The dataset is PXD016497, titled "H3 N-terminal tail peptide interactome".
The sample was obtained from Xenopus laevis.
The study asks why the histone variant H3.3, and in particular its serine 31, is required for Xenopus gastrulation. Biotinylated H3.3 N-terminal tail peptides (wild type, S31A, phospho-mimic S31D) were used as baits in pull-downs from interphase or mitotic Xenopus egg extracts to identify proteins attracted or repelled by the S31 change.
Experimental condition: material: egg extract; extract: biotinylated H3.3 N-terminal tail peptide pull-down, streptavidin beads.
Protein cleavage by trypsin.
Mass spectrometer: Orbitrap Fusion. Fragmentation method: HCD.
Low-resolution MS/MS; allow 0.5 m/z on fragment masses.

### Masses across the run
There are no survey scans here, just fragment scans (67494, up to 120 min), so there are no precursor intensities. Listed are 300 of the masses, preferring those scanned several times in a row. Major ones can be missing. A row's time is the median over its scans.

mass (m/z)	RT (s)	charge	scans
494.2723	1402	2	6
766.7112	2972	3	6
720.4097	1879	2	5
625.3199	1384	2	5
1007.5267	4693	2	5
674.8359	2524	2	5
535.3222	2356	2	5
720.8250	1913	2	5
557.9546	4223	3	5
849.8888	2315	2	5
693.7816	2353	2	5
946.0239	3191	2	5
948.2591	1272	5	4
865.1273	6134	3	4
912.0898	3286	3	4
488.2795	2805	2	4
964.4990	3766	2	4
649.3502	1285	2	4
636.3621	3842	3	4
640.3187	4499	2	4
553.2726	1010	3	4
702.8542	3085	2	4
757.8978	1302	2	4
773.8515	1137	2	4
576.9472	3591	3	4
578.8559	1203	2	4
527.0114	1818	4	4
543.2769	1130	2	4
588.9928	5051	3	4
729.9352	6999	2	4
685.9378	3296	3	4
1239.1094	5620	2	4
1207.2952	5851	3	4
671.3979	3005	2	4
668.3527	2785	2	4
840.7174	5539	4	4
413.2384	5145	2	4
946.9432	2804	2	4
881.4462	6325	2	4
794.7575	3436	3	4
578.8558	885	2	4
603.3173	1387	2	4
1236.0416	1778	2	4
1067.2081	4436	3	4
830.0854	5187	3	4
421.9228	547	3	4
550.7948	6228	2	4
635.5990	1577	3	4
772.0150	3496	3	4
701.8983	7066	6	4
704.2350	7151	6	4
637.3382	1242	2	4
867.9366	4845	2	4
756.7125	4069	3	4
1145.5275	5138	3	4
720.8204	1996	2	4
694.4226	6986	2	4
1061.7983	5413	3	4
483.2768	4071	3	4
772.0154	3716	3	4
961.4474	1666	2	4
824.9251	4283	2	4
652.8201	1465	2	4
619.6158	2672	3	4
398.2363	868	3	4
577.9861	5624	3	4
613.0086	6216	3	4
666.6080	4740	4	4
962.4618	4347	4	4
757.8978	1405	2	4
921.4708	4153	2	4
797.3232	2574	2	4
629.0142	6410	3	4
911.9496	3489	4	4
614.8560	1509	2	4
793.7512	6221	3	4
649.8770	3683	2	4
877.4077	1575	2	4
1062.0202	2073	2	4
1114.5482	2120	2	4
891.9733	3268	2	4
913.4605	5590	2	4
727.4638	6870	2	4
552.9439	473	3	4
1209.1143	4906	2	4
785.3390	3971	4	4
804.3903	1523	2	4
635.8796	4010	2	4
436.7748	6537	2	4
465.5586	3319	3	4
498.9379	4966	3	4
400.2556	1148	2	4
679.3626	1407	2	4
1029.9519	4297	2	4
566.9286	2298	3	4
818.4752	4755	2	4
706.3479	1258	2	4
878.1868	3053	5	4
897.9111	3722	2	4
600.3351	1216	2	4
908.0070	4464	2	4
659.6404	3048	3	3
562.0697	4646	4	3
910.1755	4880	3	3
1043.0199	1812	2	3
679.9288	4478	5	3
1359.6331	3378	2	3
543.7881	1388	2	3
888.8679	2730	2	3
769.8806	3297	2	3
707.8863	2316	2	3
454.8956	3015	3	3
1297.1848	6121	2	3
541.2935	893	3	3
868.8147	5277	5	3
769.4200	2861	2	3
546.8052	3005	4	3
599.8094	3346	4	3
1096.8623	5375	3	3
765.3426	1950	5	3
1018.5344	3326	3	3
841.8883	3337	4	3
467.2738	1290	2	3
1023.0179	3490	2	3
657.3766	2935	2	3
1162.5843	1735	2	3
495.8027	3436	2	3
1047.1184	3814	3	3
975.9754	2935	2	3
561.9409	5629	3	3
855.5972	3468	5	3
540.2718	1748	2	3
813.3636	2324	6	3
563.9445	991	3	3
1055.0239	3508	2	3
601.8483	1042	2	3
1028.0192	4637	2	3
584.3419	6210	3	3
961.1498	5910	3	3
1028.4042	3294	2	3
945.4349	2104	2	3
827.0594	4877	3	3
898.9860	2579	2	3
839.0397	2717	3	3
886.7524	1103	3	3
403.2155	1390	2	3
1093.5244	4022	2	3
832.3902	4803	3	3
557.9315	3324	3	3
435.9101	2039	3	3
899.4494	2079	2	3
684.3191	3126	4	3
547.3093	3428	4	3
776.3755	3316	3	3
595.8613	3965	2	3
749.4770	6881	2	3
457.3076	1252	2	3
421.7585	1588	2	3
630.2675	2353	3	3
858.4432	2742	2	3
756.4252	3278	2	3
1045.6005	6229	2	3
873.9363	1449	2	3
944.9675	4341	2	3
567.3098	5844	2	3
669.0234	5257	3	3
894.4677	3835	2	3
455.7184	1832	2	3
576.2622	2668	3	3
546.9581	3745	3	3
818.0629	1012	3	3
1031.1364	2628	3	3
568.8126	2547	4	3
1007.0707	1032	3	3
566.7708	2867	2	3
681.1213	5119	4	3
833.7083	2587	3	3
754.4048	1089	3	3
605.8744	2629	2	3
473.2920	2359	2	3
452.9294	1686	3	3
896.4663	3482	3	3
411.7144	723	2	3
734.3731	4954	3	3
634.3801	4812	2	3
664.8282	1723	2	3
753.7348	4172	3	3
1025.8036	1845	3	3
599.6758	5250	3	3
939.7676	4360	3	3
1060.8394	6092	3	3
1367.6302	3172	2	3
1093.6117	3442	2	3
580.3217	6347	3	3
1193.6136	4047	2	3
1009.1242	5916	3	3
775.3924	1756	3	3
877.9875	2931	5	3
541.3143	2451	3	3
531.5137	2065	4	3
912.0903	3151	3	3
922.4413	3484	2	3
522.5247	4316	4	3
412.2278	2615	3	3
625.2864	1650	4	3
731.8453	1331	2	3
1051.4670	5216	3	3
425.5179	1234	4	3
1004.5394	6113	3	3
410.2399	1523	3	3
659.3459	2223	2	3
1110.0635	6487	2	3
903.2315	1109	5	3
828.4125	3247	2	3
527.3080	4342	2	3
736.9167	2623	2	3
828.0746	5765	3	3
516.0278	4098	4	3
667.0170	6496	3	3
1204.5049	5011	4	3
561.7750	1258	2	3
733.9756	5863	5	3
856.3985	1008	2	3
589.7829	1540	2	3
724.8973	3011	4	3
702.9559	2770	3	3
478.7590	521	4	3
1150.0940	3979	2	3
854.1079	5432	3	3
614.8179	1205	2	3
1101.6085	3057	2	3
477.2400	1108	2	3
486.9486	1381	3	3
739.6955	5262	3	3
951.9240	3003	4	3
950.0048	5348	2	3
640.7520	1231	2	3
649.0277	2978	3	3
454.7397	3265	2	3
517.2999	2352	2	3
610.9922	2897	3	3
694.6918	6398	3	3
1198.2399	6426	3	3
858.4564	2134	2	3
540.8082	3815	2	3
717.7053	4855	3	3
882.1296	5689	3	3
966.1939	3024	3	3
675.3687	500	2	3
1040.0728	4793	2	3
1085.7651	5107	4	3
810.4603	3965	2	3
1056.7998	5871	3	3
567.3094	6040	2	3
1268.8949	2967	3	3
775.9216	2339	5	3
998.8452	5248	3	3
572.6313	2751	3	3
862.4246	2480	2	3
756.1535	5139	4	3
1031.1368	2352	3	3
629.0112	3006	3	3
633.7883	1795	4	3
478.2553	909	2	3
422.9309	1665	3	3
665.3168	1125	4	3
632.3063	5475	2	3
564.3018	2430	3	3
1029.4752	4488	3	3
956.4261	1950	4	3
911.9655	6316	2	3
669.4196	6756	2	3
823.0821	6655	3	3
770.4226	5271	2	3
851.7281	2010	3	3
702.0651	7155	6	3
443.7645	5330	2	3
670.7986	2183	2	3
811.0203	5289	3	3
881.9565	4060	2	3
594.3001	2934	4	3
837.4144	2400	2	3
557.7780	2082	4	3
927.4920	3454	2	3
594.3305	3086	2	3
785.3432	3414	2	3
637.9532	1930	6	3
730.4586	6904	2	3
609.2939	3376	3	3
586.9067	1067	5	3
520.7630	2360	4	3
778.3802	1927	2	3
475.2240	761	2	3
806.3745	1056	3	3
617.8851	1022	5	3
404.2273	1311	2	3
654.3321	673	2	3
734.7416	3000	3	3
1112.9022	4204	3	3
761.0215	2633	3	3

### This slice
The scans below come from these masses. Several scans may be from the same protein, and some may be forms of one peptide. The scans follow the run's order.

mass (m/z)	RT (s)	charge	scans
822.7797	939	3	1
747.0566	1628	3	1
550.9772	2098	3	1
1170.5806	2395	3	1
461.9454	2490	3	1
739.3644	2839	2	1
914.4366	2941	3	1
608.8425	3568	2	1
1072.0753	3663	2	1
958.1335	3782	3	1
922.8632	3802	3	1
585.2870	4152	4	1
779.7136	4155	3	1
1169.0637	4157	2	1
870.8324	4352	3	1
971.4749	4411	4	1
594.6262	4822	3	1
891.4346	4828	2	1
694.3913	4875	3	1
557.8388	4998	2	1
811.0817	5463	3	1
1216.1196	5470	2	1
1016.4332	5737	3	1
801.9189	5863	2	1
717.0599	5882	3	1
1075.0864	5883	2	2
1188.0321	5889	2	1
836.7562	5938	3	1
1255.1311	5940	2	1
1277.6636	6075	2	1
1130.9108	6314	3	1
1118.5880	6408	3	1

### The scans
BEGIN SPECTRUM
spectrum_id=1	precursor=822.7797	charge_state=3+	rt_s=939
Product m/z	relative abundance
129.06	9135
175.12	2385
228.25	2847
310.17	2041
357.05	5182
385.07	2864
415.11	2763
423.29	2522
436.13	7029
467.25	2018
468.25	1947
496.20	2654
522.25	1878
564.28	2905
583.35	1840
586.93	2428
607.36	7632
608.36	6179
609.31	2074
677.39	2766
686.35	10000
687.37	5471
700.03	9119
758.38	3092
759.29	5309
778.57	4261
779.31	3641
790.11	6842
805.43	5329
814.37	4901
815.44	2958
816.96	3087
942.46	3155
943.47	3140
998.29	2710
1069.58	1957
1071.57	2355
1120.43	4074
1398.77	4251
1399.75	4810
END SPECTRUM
Peptide call: VKEVQQQVEPETQEKPLTTVR, probability 99%
Ions assigned:
175.12: y1 +R
686.35: y6
814.37: y7 +K
1071.57: y9 +QE
586.93: y10++ +T
1398.77: y12 +PE
700.03: y12++
467.25: y12+++
942.46: y16++
1120.43: y19++ +EVQ
790.11: y20+++ +K
228.25: b2 +VK
357.05: b3 +E
583.35: b10++
816.96: precursor-H2O+++
687.37: y6 isotope
815.44: y7 isotope

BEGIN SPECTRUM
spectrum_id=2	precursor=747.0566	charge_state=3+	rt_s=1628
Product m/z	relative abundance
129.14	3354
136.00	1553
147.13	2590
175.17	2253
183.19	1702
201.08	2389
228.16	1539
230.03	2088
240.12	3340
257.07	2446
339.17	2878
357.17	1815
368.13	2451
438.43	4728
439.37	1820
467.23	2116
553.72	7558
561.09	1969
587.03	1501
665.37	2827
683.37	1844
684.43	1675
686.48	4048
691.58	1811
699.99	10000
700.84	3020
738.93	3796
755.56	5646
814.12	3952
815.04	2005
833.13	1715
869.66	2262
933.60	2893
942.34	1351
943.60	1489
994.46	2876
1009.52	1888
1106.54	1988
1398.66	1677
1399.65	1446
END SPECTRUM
Against scan 1, the neutral mass is about 227.17 Da lighter. The peaks in common include scan 1's y1, y6, y10++, y12, y12++ and y16++.
Peptide call: EVQQQVEPETQEKPLTTVR, probability 90%
Ions assigned:
175.17: y1 +R
686.48: y6
943.60: y8 +EK
587.03: y10++ +TQ
1398.66: y12 +PE
699.99: y12++
814.12: y14++ +VE
942.34: y16++ +QQ
357.17: b3 +EVQ
257.07: y2-NH3
755.56: y13-H2O++
339.17: b3-H2O
201.08: a2
467.23: b4-H2O or y12+++
1399.65: y12 isotope

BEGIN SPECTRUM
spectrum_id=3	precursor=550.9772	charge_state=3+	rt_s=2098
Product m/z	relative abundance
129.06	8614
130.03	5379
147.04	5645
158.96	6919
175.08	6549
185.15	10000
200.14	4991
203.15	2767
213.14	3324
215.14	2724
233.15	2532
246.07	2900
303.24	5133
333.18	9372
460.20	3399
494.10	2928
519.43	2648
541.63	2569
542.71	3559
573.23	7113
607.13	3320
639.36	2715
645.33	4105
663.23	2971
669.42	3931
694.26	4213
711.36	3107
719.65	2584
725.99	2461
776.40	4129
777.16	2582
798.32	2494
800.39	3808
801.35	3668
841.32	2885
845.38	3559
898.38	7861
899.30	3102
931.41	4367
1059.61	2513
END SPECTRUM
Peptide call: VLGGHQTLTVNVEGVK, probability 99%
Ions assigned:
147.04: y1 +K
246.07: y2 +V
303.24: y3 +G
645.33: y6 +NVE
845.38: y8 +TV
1059.61: y10 +TL
663.23: y12++ +HQ
719.65: y14++ +GG
776.40: y15++ +L
213.14: b2 +VL
129.06: y1-H2O
185.15: a2

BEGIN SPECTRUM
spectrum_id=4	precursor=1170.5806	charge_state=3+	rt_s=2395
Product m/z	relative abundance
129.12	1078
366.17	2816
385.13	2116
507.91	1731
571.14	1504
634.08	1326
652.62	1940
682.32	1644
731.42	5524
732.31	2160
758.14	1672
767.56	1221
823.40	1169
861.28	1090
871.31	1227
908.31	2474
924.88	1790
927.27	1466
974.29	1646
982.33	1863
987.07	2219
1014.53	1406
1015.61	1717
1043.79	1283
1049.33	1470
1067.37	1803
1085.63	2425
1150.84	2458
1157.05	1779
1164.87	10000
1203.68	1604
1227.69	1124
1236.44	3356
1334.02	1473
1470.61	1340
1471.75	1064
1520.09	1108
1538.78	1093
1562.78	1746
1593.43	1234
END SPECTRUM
Peptide call: QQQWQQQQQGVLSQPTQSQASTSPVPPPQHR, probability 90%
Ions assigned:
634.08: y5
731.42: y6 +P
366.17: y6++
1014.53: y9 +SPV
507.91: y9++
908.31: y17++
1015.61: y19++ +SQ
129.12: b2++ +QQ
385.13: b3 +Q
571.14: b4 +W
682.32: b5-NH3
927.27: y8 or a7
1470.61: y14-H2O or y27++
1164.87: precursor-H2O+++
732.31: y6 isotope

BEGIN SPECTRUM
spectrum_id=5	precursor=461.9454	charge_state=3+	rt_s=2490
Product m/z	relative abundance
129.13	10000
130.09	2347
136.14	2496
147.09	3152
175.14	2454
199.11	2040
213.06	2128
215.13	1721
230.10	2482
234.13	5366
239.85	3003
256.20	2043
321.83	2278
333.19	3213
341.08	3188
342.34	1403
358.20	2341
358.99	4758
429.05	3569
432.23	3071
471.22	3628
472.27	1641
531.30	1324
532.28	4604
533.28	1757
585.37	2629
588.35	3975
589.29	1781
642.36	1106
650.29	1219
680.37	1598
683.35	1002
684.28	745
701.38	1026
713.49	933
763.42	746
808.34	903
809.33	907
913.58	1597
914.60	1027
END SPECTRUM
Peptide call: TQKIPDLGVVVSK, probability 99%
Ions assigned:
147.09: y1 +K
234.13: y2 +S
333.19: y3 +V
432.23: y4 +V
531.30: y5 +V
588.35: y6 +G
701.38: y7 +L
913.58: y9 +PD
642.36: y12++ +QKI
230.10: b2 +TQ
358.20: b3 +K
471.22: b4 +I
683.35: b6 +PD
129.13: y1-H2O
213.06: b2-NH3
342.34: b6++ or y7-H2O++
589.29: y6 isotope
914.60: y9 isotope

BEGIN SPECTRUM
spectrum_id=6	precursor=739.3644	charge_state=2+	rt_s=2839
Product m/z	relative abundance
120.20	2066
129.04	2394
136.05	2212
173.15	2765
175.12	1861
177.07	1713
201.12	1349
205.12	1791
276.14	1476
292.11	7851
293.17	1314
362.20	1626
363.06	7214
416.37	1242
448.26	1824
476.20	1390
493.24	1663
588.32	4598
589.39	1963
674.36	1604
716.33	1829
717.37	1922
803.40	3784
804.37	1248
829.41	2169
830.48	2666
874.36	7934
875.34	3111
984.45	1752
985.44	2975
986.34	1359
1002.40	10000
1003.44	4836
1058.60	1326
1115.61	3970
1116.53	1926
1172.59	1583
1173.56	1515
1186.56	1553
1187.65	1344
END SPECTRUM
Peptide call: SGFAIQAEEEQLR, probability 99%
Ions assigned:
175.12: y1 +R
416.37: y3 +QL
674.36: y5 +EE
803.40: y6 +E
874.36: y7 +A
1002.40: y8 +Q
1115.61: y9 +I
1186.56: y10 +A
292.11: b3 +SGF
363.06: b4 +A
476.20: b5 +I
984.45: y8-H2O
985.44: y8-NH3
1172.59: b11-H2O
448.26: a5
120.20: Imm-F
875.34: y7 isotope
986.34: y8-NH3 isotope
1003.44: y8 isotope
1116.53: y9 isotope
1187.65: y10 isotope

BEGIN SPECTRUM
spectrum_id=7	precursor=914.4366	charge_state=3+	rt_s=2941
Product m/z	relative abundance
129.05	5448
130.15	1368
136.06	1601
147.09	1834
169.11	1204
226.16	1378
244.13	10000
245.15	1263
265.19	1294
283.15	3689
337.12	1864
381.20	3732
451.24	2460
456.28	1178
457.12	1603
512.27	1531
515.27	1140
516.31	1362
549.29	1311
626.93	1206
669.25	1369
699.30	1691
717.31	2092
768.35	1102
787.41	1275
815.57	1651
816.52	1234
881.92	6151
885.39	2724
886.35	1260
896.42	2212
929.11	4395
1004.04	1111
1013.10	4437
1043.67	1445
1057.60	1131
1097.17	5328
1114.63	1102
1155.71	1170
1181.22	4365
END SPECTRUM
Peptide call: no confident match

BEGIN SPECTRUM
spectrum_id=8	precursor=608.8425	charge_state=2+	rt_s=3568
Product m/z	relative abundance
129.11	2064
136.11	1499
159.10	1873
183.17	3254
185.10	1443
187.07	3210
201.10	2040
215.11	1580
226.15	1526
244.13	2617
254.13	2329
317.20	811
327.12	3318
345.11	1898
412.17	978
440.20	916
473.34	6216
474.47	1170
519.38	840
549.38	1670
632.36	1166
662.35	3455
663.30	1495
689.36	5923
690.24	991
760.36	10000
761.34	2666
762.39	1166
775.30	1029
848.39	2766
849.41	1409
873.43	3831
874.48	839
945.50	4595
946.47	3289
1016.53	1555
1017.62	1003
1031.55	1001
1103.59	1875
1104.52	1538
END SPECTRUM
Peptide call: ISAPSVLSDLSK, probability 99%
Ions assigned:
549.38: y5
662.35: y6 +L
848.39: y8 +SV
945.50: y9 +P
473.34: y9++
1016.53: y10 +A
1103.59: y11 +S
201.10: b2 +IS
129.11: y1-H2O
183.17: b2-H2O
254.13: b3-H2O
244.13: a3
663.30: y6 isotope
849.41: y8 isotope
946.47: y9 isotope
1017.62: y10 isotope
1104.52: y11 isotope

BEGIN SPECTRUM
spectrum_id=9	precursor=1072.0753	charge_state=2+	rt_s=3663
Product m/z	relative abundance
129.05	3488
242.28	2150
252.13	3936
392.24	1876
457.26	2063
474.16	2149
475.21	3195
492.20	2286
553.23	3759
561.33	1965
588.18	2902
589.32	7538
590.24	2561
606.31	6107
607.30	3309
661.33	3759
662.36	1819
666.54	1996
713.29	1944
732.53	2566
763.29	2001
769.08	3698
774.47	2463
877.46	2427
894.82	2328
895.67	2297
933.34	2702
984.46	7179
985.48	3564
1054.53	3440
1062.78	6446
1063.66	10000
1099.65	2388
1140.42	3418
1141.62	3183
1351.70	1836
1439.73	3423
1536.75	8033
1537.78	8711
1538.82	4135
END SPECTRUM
Peptide call: QLIHNPPSGVDPIIWEQAK via the M+1 peak, probability 99%
Ions assigned:
475.21: y4
661.33: y5 +W
774.47: y6 +I
984.46: y8 +PI
1099.65: y9 +D
1439.73: y13
1536.75: y14 +P
769.08: y14++
894.82: y16++ +HN
242.28: b2 +QL
492.20: b4 +IH
606.31: b5 +N
129.05: y1-H2O
457.26: y4-H2O
474.16: b4-H2O
588.18: b5-H2O
589.32: b5-NH3
1351.70: b13-NH3
732.53: b14-H2O++
1062.78: precursor-H2O++
590.24: b5-NH3 isotope
662.36: y5 isotope
985.48: y8 isotope
1537.78: y14 isotope

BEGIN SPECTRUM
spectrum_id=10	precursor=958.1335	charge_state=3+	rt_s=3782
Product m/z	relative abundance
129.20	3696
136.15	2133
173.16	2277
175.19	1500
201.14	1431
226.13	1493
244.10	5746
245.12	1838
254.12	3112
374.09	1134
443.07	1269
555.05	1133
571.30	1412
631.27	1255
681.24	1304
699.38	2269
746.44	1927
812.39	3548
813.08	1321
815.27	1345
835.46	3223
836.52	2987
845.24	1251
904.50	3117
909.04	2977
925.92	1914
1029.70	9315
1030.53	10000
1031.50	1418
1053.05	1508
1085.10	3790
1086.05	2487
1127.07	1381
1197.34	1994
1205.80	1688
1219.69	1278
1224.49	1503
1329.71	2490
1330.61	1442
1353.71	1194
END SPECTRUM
Peptide call: none found

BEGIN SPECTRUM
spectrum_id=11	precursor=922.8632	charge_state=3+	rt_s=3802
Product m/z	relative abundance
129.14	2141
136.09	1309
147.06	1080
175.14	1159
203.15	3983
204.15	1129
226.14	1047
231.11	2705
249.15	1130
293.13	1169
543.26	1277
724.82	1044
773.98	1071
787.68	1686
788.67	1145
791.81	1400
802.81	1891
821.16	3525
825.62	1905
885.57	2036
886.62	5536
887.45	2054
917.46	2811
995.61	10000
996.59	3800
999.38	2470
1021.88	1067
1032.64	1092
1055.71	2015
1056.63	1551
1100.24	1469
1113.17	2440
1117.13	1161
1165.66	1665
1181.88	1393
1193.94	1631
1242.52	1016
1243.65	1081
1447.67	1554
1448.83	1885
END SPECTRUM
Peptide call: YELHNLLDKPQLHGIPVLVLGNKR, probability 90%
Ions assigned:
175.14: y1 +R
995.61: y9
1165.66: y11 +GI
821.16: y15++
999.38: y18++ +LDK
1055.71: y19++ +L
825.62: y22+++ +LHN
293.13: b2 +YE
147.06: b2++
543.26: b4 +LH
886.62: b15++
136.09: Imm-Y
996.59: y9 isotope

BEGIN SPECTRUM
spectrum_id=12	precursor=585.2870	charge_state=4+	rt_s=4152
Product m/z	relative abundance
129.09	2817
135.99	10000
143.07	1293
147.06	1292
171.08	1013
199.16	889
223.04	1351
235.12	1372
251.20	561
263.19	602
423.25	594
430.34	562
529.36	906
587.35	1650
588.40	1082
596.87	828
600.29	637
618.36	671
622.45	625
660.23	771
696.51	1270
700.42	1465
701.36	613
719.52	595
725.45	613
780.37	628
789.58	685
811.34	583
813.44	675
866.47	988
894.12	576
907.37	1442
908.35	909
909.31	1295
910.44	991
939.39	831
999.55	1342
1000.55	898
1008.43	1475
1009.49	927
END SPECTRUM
Peptide call: YSGNEAHDVEKVVEDIEYLK via the M+1 peak, probability 99%
Ions assigned:
147.06: y1 +K
423.25: y3 +YL
780.37: y6 +DIE
909.31: y7 +E
1008.43: y8 +V
618.36: y10++ +KV
894.12: y15++
696.51: y18+++ +GNE
251.20: b2 +YS
129.09: y1-H2O
223.04: a2
135.99: Imm-Y
1009.49: y8 isotope

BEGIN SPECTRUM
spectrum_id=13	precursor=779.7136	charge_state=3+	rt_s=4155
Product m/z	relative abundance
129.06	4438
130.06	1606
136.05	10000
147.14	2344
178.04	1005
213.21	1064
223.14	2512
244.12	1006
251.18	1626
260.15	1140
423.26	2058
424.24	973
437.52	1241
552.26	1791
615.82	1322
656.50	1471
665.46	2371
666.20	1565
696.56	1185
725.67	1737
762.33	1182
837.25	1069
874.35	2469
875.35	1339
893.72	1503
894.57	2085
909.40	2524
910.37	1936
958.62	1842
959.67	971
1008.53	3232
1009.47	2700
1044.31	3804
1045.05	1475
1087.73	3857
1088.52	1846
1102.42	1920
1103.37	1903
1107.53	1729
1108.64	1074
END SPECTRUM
Peptide call: YSGNEAHDVEKVVEDIEYLK, probability 99%
Ions assigned:
147.14: y1 +K
260.15: y2 +L
423.26: y3 +Y
552.26: y4 +E
909.40: y7 +EDI
1008.53: y8 +V
1107.53: y9 +V
958.62: y16++
1044.31: y18++ +GN
696.56: y18+++
1087.73: y19++ +S
251.18: b2 +YS
874.35: b8
1102.42: b10 +VE
615.82: b11++ +K
837.25: b15++
129.06: y1-H2O
762.33: y6-H2O
656.50: b12-H2O++
223.14: a2
665.46: y5 or b12++
893.72: b16++ or y15++
136.05: Imm-Y
875.35: b8 isotope
1108.64: y9 isotope

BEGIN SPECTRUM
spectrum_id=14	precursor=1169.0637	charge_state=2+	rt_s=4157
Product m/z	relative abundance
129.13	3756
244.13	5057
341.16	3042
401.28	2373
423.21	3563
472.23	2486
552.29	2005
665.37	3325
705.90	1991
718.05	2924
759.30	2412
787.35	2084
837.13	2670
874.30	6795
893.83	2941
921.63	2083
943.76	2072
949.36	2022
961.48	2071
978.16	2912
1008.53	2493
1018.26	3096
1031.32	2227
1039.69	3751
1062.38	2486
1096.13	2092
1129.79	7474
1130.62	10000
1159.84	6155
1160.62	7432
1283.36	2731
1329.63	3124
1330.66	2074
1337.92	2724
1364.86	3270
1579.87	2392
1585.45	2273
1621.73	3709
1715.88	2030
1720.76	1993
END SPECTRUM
Same neutral mass as scan 13, in a different charge state and at about the same time. The peaks in common include scan 13's b8, b15++, y3, y4 and y8.
Peptide call: YSGNEAHDVEKVVEDIEYLK, probability 99%
Ions assigned:
423.21: y3 +YLK
552.29: y4 +E
665.37: y5 +I
1008.53: y8 +VED
1364.86: y11 +EKV
1715.88: y14 +HDV
759.30: b7
874.30: b8 +D
1329.63: b12
837.13: b15++ +VED
1039.69: b18++ +IEY
1096.13: b19++ +L
129.13: y1-H2O
705.90: b13-H2O++
893.83: y15++ or b16++
1159.84: precursor-H2O++
1330.66: b12 isotope

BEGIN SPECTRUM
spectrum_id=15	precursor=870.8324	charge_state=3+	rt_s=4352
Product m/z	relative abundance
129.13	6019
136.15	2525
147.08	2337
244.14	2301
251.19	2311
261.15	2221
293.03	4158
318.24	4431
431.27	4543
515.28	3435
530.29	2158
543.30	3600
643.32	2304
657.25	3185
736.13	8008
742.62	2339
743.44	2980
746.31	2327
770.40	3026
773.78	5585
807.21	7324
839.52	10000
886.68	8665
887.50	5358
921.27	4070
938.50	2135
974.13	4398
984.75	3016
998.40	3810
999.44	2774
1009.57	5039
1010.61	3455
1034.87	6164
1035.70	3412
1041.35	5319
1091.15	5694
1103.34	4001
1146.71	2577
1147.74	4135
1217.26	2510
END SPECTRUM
Relative to scan 11, this peptide measures about 156.09 Da lighter. Shared peaks include scan 11's b2, b4 and b15++. Moved by the same mass, divided by the ion's charge: that scan's y9 to 839.52 (y8 here), y11 to 1009.57 (y10 here), y15++ to 743.44 (y14++ here), y18++ to 921.27 (y17++ here), y22+++ to 773.78 (y21+++ here).
Peptide call: YELHNLLDKPQLHGIPVLVLGNK, probability 99%
Ions assigned:
147.08: y1 +K
261.15: y2 +N
318.24: y3 +G
431.27: y4 +L
530.29: y5 +V
643.32: y6 +L
742.62: y7 +V
839.52: y8 +P
1009.57: y10 +GI
1146.71: y11 +H
743.44: y14++ +PQL
807.21: y15++ +K
921.27: y17++ +LD
1034.87: y19++ +NL
1103.34: y20++ +H
736.13: y20+++
773.78: y21+++ +L
293.03: b2 +YE
543.30: b4 +LH
657.25: b5 +N
770.40: b6 +L
998.40: b8 +LD
886.68: b15++
984.75: b17++ +PV
1041.35: b18++ +L
129.13: y1-H2O
244.14: y2-NH3
136.15: Imm-Y
999.44: b8 isotope
1010.61: y10 isotope

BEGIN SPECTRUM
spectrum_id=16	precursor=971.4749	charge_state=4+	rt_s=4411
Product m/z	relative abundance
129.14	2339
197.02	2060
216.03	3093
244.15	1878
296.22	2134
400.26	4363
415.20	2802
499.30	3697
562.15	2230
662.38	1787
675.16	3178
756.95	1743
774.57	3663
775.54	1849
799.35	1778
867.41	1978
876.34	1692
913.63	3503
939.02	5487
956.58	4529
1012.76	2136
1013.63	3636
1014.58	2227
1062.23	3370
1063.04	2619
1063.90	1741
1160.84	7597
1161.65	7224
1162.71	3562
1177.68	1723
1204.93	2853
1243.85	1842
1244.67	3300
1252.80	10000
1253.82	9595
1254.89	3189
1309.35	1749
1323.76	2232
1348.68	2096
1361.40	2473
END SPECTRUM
Peptide call: SQQAFLQNNMSQPSPVVLSGAALHN(deam)FSAVQHQDMAK via the M+1 peak, probability 40%; or SQQAFLQNNMSQPSPVVLSGAALHNFSAVQHQ(deam)DMAK via the M+1 peak, probability 25%; or SQQAFLQNNMSQPSPVVLSGAALHNFSAVQ(deam)HQDMAK via the M+1 peak, probability 20%
Ions assigned, assuming the first:
956.58: y8
913.63: y17++
1013.63: y19++ +LS
1160.84: y22++ +PVV
774.57: y22+++
1204.93: y23++ +S
216.03: b2 +SQ
415.20: b4 +QA
562.15: b5 +F
675.16: b6 +L
129.14: y1-H2O

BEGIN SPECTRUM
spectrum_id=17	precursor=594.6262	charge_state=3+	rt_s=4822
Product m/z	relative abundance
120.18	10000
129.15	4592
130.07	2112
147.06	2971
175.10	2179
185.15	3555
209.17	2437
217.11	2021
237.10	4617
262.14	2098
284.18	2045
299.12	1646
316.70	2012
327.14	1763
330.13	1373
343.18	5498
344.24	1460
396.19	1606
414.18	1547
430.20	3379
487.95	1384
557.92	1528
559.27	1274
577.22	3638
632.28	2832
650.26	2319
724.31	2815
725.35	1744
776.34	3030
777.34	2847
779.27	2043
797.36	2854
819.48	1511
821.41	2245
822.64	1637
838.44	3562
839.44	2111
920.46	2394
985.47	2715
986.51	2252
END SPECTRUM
Peptide call: HVPNDSFFNFFSPVK, probability 99%
Ions assigned:
147.06: y1 +K
343.18: y3 +PV
430.20: y4 +S
577.22: y5 +F
724.31: y6 +F
838.44: y7 +N
985.47: y8 +F
237.10: b2 +HV
650.26: b6
797.36: b7 +F
129.15: y1-H2O
559.27: y5-H2O
821.41: y7-NH3
557.92: y9-H2O++
632.28: b6-H2O
779.27: b7-H2O
209.17: a2
120.18: Imm-F
839.44: y7 isotope

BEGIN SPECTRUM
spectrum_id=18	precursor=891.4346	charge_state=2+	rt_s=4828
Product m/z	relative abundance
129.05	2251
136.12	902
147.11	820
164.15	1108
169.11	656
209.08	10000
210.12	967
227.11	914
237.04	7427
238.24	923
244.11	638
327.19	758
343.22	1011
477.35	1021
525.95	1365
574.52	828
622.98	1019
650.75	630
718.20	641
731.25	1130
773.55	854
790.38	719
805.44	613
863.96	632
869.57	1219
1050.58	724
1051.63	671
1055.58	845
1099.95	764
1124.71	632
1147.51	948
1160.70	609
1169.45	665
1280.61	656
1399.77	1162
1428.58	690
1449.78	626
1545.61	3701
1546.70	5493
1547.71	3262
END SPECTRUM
Same neutral mass as scan 17, at another charge and at about the same time. The peaks in common include scan 17's b2, y1 and y3.
Peptide call: HVPNDSFFNFFSPVK, probability 90%
Ions assigned:
147.11: y1 +K
343.22: y3 +PV
1545.61: y13
773.55: y13++
237.04: b2 +HV
129.05: y1-H2O
209.08: a2

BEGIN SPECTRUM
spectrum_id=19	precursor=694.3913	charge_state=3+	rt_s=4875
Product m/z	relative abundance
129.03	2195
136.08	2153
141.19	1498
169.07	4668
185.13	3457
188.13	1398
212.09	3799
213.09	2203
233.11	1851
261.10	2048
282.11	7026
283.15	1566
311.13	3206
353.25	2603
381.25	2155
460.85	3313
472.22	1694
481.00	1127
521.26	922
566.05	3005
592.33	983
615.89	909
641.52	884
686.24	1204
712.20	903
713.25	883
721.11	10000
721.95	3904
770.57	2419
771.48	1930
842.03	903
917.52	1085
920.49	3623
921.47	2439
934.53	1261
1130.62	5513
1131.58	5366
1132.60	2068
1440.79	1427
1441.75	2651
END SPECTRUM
Peptide call: MEPALVPNVPLPHTLPISR, probability 90%
Ions assigned:
188.13: y3++ +ISR
472.22: y4 +P
686.24: y6 +TL
920.49: y8 +PH
460.85: y8++
1130.62: y10 +PL
566.05: y10++
1440.79: y13 +PNV
721.11: y13++
481.00: y13+++
770.57: y14++ +V
261.10: b2 +ME
641.52: b6
233.11: a2
921.47: y8 isotope

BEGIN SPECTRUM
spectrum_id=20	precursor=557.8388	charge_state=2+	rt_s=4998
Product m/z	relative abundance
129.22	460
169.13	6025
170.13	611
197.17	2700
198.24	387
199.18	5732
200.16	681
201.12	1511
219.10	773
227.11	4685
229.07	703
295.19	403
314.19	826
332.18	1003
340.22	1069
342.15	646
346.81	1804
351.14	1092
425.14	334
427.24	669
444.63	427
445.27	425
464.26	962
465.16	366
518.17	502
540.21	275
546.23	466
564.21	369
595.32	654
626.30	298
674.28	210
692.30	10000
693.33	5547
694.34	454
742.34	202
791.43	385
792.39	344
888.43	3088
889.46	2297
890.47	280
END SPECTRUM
Peptide call: LIPVPMIGFK, probability 99%
Ions assigned:
351.14: y3 +GFK
464.26: y4 +I
595.32: y5 +M
692.30: y6 +P
346.81: y6++
791.43: y7 +V
888.43: y8 +P
444.63: y8++
227.11: b2 +LI
674.28: y6-H2O
199.18: a2
465.16: y4 isotope
693.33: y6 isotope

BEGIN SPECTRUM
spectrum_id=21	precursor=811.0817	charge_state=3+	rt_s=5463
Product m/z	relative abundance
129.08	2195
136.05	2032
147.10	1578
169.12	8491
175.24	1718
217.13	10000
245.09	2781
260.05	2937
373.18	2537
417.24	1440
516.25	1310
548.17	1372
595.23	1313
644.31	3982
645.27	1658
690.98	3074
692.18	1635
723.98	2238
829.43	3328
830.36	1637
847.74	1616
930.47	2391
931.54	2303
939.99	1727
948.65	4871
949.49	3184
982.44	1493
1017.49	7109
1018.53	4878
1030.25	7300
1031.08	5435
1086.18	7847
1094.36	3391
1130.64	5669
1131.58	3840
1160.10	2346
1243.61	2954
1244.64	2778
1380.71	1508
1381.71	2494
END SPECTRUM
Peptide call: LMQYSDALEHLLSTGQGAVLER, probability 99%
Ions assigned:
175.24: y1 +R
417.24: y3 +LE
516.25: y4 +V
644.31: y6 +GA
829.43: y8 +GQ
930.47: y9 +T
1017.49: y10 +S
1130.64: y11 +L
1243.61: y12 +L
1380.71: y13 +H
690.98: y13++
847.74: y16++ +ALE
948.65: y18++ +SD
1030.25: y19++ +Y
1094.36: y20++ +Q
245.09: b2 +LM
373.18: b3 +Q
217.13: a2
595.23: a5 or b10++
723.98: y20-H2O+++ or y20-NH3+++
136.05: Imm-Y
645.27: y6 isotope
1018.53: y10 isotope
1131.58: y11 isotope
1244.64: y12 isotope

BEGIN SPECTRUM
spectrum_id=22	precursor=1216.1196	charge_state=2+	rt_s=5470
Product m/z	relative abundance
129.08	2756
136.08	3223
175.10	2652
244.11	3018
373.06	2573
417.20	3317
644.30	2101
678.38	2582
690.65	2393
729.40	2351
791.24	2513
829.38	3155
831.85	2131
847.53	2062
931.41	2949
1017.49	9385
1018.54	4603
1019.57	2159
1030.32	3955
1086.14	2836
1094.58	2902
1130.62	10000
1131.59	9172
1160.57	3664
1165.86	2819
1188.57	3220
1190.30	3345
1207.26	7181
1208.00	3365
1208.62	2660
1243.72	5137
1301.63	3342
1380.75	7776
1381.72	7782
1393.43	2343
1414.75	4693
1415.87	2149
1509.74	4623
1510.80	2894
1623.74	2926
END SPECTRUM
The same neutral mass as scan 21, at another charge and at about the same time. Recurring here: that scan's y6, y8, y10, y11, y12, y13, y16++ and y19++.
Peptide call: LMQYSDALEHLLSTGQGAVLER, probability 99%
Ions assigned:
175.10: y1 +R
417.20: y3 +LE
644.30: y6 +GAV
829.38: y8 +GQ
1017.49: y10 +ST
1130.62: y11 +L
1243.72: y12 +L
1380.75: y13 +H
1509.74: y14 +E
847.53: y16++ +AL
1030.32: y19++ +YSD
373.06: b3 +LMQ
1188.57: b10
1301.63: b11 +L
1414.75: b12 +L
791.24: b7-H2O
1160.57: a10
1207.26: precursor-H2O++
1208.00: precursor-NH3++
136.08: Imm-Y
1018.54: y10 isotope
1381.72: y13 isotope
1415.87: b12 isotope
1510.80: y14 isotope

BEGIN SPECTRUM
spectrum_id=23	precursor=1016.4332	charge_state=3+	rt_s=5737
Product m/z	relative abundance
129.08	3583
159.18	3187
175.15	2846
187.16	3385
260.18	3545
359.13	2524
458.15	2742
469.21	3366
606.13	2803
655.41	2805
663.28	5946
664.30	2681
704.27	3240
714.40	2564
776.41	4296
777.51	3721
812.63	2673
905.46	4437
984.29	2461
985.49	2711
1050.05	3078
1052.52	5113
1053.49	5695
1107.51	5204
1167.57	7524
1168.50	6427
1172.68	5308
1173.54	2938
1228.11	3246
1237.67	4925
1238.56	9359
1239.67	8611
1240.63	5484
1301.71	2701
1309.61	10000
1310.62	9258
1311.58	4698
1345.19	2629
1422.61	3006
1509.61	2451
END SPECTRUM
Peptide call: VSGDSEEMDEDTENSLAADFELGHFFR, probability 99%
Ions assigned:
175.15: y1 +R
469.21: y3 +FF
606.13: y4 +H
663.28: y5 +G
776.41: y6 +L
905.46: y7 +E
1052.52: y8 +F
1167.57: y9 +D
1238.56: y10 +A
1309.61: y11 +A
655.41: y11++
1422.61: y12 +L
1509.61: y13 +S
812.63: y14++ +N
1172.68: y20++
1301.71: y22++ +EE
1345.19: y23++ +S
187.16: b2 +VS
359.13: b4 +GD
704.27: b7 +SEE
159.18: a2
664.30: y5 isotope
1168.50: y9 isotope
1239.67: y10 isotope
1310.62: y11 isotope

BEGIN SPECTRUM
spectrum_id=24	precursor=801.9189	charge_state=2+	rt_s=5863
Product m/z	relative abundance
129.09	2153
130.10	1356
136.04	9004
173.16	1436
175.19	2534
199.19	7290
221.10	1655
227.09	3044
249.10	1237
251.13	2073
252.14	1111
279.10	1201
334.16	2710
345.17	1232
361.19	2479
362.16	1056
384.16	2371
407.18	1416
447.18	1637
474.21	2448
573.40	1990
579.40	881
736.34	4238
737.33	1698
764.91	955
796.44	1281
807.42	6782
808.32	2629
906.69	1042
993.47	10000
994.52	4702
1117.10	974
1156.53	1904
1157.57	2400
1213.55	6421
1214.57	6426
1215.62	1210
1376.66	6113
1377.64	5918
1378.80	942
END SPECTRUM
Peptide call: LLYGYWAYVLGER, probability 99%
Ions assigned:
175.19: y1 +R
361.19: y3 +GE
474.21: y4 +L
573.40: y5 +V
736.34: y6 +Y
807.42: y7 +A
993.47: y8 +W
1156.53: y9 +Y
1213.55: y10 +G
1376.66: y11 +Y
227.09: b2 +LL
447.18: b4 +YG
796.44: b6 +YW
199.19: a2
136.04: Imm-Y
737.33: y6 isotope
808.32: y7 isotope
994.52: y8 isotope
1377.64: y11 isotope

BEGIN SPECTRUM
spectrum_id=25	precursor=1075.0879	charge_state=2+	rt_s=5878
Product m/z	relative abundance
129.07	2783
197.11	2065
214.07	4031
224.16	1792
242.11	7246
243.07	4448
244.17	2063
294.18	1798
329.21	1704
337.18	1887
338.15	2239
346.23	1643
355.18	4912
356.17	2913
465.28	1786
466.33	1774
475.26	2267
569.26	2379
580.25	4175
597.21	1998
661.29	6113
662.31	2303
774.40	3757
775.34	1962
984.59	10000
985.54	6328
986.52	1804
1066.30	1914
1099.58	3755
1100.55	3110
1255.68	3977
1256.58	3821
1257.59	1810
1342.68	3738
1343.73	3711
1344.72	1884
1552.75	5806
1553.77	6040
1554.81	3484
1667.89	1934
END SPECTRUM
Peptide call: QLIQNPLSGVDPIIWEQAK, probability 99%
Ions assigned:
346.23: y3 +QAK
475.26: y4 +E
661.29: y5 +W
774.40: y6 +I
984.59: y8 +PI
1099.58: y9 +D
1255.68: y11 +GV
1342.68: y12 +S
1552.75: y14 +PL
242.11: b2 +QL
355.18: b3 +I
597.21: b5 +QN
129.07: y1-H2O
329.21: y3-NH3
224.16: b2-H2O
337.18: b3-H2O
338.15: b3-NH3
465.28: b4-H2O
580.25: b5-NH3
214.07: a2
569.26: a5
1066.30: precursor-H2O++
662.31: y5 isotope
775.34: y6 isotope
985.54: y8 isotope
1100.55: y9 isotope
1256.58: y11 isotope
1343.73: y12 isotope
1553.77: y14 isotope

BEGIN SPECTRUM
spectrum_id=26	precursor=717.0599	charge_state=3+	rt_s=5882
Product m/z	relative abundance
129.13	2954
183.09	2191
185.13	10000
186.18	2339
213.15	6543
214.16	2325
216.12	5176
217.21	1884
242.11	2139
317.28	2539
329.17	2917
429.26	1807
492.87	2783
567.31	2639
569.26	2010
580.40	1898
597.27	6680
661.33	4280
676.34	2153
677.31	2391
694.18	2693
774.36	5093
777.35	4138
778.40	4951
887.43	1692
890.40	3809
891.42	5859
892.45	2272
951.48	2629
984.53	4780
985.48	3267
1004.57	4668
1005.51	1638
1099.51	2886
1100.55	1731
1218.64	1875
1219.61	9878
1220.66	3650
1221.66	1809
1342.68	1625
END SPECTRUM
Same neutral mass as scan 25, in a different charge state and at about the same time. Recurring here: scan 25's b2, b5, y5, y6, y8, y9 and y12.
Peptide call: QLIQNPLSGVDPIIWEQAK, probability 99%
Ions assigned:
661.33: y5
774.36: y6 +I
887.43: y7 +I
984.53: y8 +P
492.87: y8++
1099.51: y9 +D
1342.68: y12 +SGV
777.35: y14++ +PL
242.11: b2 +QL
597.27: b5 +IQN
951.48: b9
129.13: y1-H2O
329.17: y3-NH3
676.34: b6-H2O
677.31: b6-NH3
569.26: a5
985.48: y8 isotope
1100.55: y9 isotope

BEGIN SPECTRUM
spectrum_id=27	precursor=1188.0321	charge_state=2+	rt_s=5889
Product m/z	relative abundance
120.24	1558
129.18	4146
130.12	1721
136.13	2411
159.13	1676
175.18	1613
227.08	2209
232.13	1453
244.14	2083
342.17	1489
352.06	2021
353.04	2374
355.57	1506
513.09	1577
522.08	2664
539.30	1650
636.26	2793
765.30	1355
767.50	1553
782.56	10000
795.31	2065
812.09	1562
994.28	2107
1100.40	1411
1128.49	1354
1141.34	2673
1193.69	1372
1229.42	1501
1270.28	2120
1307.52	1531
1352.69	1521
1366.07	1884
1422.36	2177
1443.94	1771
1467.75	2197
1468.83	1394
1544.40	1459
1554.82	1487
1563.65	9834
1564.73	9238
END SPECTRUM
Peptide call: GFFMNNTPPVEFTQENPFCR, probability 90%
Ions assigned:
175.18: y1 +R
522.08: y4 +PFC
636.26: y5 +N
765.30: y6 +E
994.28: y8 +TQ
1141.34: y9 +F
1270.28: y10 +E
1563.65: y13 +PPV
782.56: y13++
352.06: b3 +GFF
812.09: b7
795.31: b7-NH3
1564.73: y13 isotope

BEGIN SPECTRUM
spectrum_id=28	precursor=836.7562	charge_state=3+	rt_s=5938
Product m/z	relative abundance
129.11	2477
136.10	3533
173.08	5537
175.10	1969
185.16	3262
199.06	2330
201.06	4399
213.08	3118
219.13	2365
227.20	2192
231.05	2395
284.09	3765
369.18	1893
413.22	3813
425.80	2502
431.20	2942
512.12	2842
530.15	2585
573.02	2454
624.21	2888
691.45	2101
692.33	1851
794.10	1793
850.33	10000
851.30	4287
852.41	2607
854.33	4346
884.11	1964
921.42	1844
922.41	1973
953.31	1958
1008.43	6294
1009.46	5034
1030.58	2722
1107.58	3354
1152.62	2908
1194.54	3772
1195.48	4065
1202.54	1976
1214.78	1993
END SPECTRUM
Peptide call: TVTEVPADIGSMLSVSAPEFGTTAK, probability 90%
Ions assigned:
624.21: y6
850.33: y8 +PE
425.80: y8++
921.42: y9 +A
1008.43: y10 +S
1107.58: y11 +V
1194.54: y12 +S
201.06: b2 +TV
431.20: b4 +TE
530.15: b5 +V
129.11: y1-H2O
1030.58: y21-H2O++
284.09: b3-H2O
413.22: b4-H2O
512.12: b5-H2O
173.08: a2
851.30: y8 isotope
1009.46: y10 isotope

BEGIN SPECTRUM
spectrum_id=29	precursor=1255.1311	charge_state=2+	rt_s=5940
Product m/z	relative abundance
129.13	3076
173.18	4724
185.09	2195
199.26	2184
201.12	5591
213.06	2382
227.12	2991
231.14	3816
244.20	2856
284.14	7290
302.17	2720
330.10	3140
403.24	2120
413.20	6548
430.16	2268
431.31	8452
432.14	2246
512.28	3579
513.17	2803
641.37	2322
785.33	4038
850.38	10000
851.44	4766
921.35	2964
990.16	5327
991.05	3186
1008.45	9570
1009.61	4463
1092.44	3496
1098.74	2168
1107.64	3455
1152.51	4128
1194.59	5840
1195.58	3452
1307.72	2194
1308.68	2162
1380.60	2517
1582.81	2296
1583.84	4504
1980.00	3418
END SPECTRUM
Peptide call: TVTEVPADIGSMLSVSAPEFGTTAK via the M+1 peak, probability 90%
Ions assigned:
850.38: y8
921.35: y9 +A
1008.45: y10 +S
1107.64: y11 +V
1194.59: y12 +S
1307.72: y13 +L
1582.81: y16 +GSM
990.16: y20++
201.12: b2 +TV
302.17: b3 +T
431.31: b4 +E
129.13: y1-H2O
284.14: b3-H2O
413.20: b4-H2O
512.28: b5-H2O
173.18: a2
403.24: a4 or y4-NH3
432.14: b4 isotope
851.44: y8 isotope
1009.61: y10 isotope
1195.58: y12 isotope
1308.68: y13 isotope

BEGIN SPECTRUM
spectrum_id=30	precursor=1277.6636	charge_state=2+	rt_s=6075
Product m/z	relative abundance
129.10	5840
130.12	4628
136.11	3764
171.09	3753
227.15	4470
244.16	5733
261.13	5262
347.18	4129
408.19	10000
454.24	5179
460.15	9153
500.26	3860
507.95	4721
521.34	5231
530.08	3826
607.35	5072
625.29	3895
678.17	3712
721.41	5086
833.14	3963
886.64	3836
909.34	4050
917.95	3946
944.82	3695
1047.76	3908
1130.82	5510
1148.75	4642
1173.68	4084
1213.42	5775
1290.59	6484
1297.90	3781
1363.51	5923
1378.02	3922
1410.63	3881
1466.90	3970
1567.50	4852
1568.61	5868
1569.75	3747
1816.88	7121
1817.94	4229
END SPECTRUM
Peptide call: AVGFSYIPNNKDEDGLISLIFNK, probability 90%
Ions assigned:
261.13: y2 +NK
408.19: y3 +F
521.34: y4 +I
721.41: y6 +SL
1363.51: y12
1816.88: y16
171.09: b2 +AV
625.29: b6
129.10: y1-H2O
607.35: b6-H2O
347.18: a4
136.11: Imm-Y
1817.94: y16 isotope

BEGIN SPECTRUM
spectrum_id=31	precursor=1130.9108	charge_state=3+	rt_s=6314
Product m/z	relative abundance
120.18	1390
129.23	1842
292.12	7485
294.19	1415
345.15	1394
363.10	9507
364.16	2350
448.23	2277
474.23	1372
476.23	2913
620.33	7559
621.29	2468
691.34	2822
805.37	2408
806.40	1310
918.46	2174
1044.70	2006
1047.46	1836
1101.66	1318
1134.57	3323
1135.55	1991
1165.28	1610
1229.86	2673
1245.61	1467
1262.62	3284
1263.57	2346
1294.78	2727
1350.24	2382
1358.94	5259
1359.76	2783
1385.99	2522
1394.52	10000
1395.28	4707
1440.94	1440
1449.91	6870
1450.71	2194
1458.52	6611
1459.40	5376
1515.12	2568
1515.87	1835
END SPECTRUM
Against scan 6, the neutral mass is about 1913.00 Da heavier. Recurring here: scan 6's b3, b4 and b5.
Peptide call: SGFAIQAEEEQLRVQLDTIQSELNAPTQFK, probability 99%
Ions assigned:
294.19: y2 +FK
620.33: y5 +PTQ
691.34: y6 +A
805.37: y7 +N
918.46: y8 +L
1047.46: y9 +E
1134.57: y10 +S
1262.62: y11 +Q
1044.70: y18++
1165.28: y20++ +QL
1229.86: y21++ +E
1358.94: y23++ +EE
1394.52: y24++ +A
1458.52: y25++ +Q
1515.12: y26++ +I
292.12: b3 +SGF
363.10: b4 +A
476.23: b5 +I
1245.61: y11-NH3
345.15: b4-H2O
448.23: a5
1385.99: b25++ or y24-NH3++
120.18: Imm-F
364.16: b4 isotope
621.29: y5 isotope
806.40: y7 isotope
1135.55: y10 isotope
1263.57: y11 isotope

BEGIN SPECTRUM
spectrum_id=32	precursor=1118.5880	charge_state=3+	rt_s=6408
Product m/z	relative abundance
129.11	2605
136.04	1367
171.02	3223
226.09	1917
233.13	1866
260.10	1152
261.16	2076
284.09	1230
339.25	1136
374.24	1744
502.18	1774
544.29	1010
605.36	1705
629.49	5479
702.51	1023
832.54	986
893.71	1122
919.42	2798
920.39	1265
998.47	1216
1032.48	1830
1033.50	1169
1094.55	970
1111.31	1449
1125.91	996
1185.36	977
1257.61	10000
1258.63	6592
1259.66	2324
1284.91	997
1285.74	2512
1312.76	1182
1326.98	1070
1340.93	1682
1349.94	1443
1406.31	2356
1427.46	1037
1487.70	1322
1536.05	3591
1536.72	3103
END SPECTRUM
Peptide call: VALPYLQSIENTYKESFLPQISENSEILK, probability 90%
Ions assigned:
260.10: y2 +LK
502.18: y4 +EI
832.54: y7 +ENS
919.42: y8 +S
1032.48: y9 +I
1257.61: y11 +PQ
629.49: y11++
1185.36: y20++
1284.91: y22++ +SI
1487.70: y25++ +YLQ
1536.05: y26++ +P
171.02: b2 +VA
284.09: b3 +L
544.29: b5 +PY
129.11: y1-H2O
136.04: Imm-Y
920.39: y8 isotope
1033.50: y9 isotope
1258.63: y11 isotope

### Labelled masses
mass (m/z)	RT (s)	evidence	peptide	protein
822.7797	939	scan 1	VKEVQQQVEPETQEKPLTTVR	prrc2c.L
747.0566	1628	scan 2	EVQQQVEPETQEKPLTTVR	prrc2c.L
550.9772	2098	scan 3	VLGGHQTLTVNVEGVK	nup54.S
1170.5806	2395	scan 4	QQQWQQQQQGVLSQPTQSQASTSPVPPPQHR	prrc2c.L
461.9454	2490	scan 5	TQKIPDLGVVVSK	prrc2c.L
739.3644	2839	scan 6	SGFAIQAEEEQLR	nup54.S
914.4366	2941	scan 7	not assigned	-
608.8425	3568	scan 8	ISAPSVLSDLSK	prrc2c.L
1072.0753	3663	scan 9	QLIHNPPSGVDPIIWEQAK via the M+1 peak	a variant or close relative of nup54.S
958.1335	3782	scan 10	not assigned	-
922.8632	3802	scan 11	YELHNLLDKPQLHGIPVLVLGNKR	arl10b.L
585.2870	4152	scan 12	YSGNEAHDVEKVVEDIEYLK via the M+1 peak	ndufa10.S
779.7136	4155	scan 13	YSGNEAHDVEKVVEDIEYLK	ndufa10.S
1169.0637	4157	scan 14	YSGNEAHDVEKVVEDIEYLK	ndufa10.S
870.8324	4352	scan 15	YELHNLLDKPQLHGIPVLVLGNK	arl10b.L
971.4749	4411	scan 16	SQQAFLQNNMSQPSPVVLSGAALHN(deam)FSAVQHQDMAK via the M+1 peak (uncertain)	prrc2c.L
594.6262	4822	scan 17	HVPNDSFFNFFSPVK	nap1l4.S
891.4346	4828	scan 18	HVPNDSFFNFFSPVK	nap1l4.S
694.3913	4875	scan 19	MEPALVPNVPLPHTLPISR	prrc2c.L
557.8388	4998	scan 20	LIPVPMIGFK	nup54.S
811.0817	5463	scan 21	LMQYSDALEHLLSTGQGAVLER	ndufa10.S
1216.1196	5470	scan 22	LMQYSDALEHLLSTGQGAVLER	ndufa10.S
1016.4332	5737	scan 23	VSGDSEEMDEDTENSLAADFELGHFFR	nap1l4.S
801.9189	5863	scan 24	LLYGYWAYVLGER	a variant or close relative of ndufa10.S
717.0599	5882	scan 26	QLIQNPLSGVDPIIWEQAK	nup54.S
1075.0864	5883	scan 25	QLIQNPLSGVDPIIWEQAK	nup54.S
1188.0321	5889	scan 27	GFFMNNTPPVEFTQENPFCR	nup54.S
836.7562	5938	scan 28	TVTEVPADIGSMLSVSAPEFGTTAK	prrc2c.L
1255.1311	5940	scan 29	TVTEVPADIGSMLSVSAPEFGTTAK via the M+1 peak	prrc2c.L
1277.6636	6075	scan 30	AVGFSYIPNNKDEDGLISLIFNK	nup54.S
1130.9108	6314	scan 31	SGFAIQAEEEQLRVQLDTIQSELNAPTQFK	nup54.S
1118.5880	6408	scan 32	VALPYLQSIENTYKESFLPQISENSEILK	a variant or close relative of ndufa10.S

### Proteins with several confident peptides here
- Scans 1, 2, 4, 5, 8, 16, 19, 28 and 29: 8 peptides of protein PRRC2C isoform X1 (prrc2c.L, A0A8J0UXG1). These scans cover residues 710-740, 1852-1863, 1954-1966, 1984-2004, 2016-2040, 2064-2082 and 2339-2374 of its 2773 residues.
- Scans 3, 6, 9, 20, 25, 26, 27, 30 and 31: 8 peptides of 54 kDa nucleoporin (nup54.S, A0A8J1LKZ2) or of its close relatives.
- Scans 11 and 15: 2 peptides of MGC114718 protein (arl10b.L, Q52KX1). These scans cover residues 109-132 of its 186 residues.
- Scans 12, 13, 14, 21, 22, 24 and 32: 4 peptides of NADH dehydrogenase [ubiquinone] 1 alpha subcomplex subunit 10, mitochondrial (ndufa10.S, Q6NTQ9) or of its close relatives.
- Scans 17, 18 and 23: 2 peptides of Nucleosome assembly protein 1-like 4 isoform X1 (nap1l4.S, A0A8J0V1H0). These scans cover residues 268-309 of its 371 residues.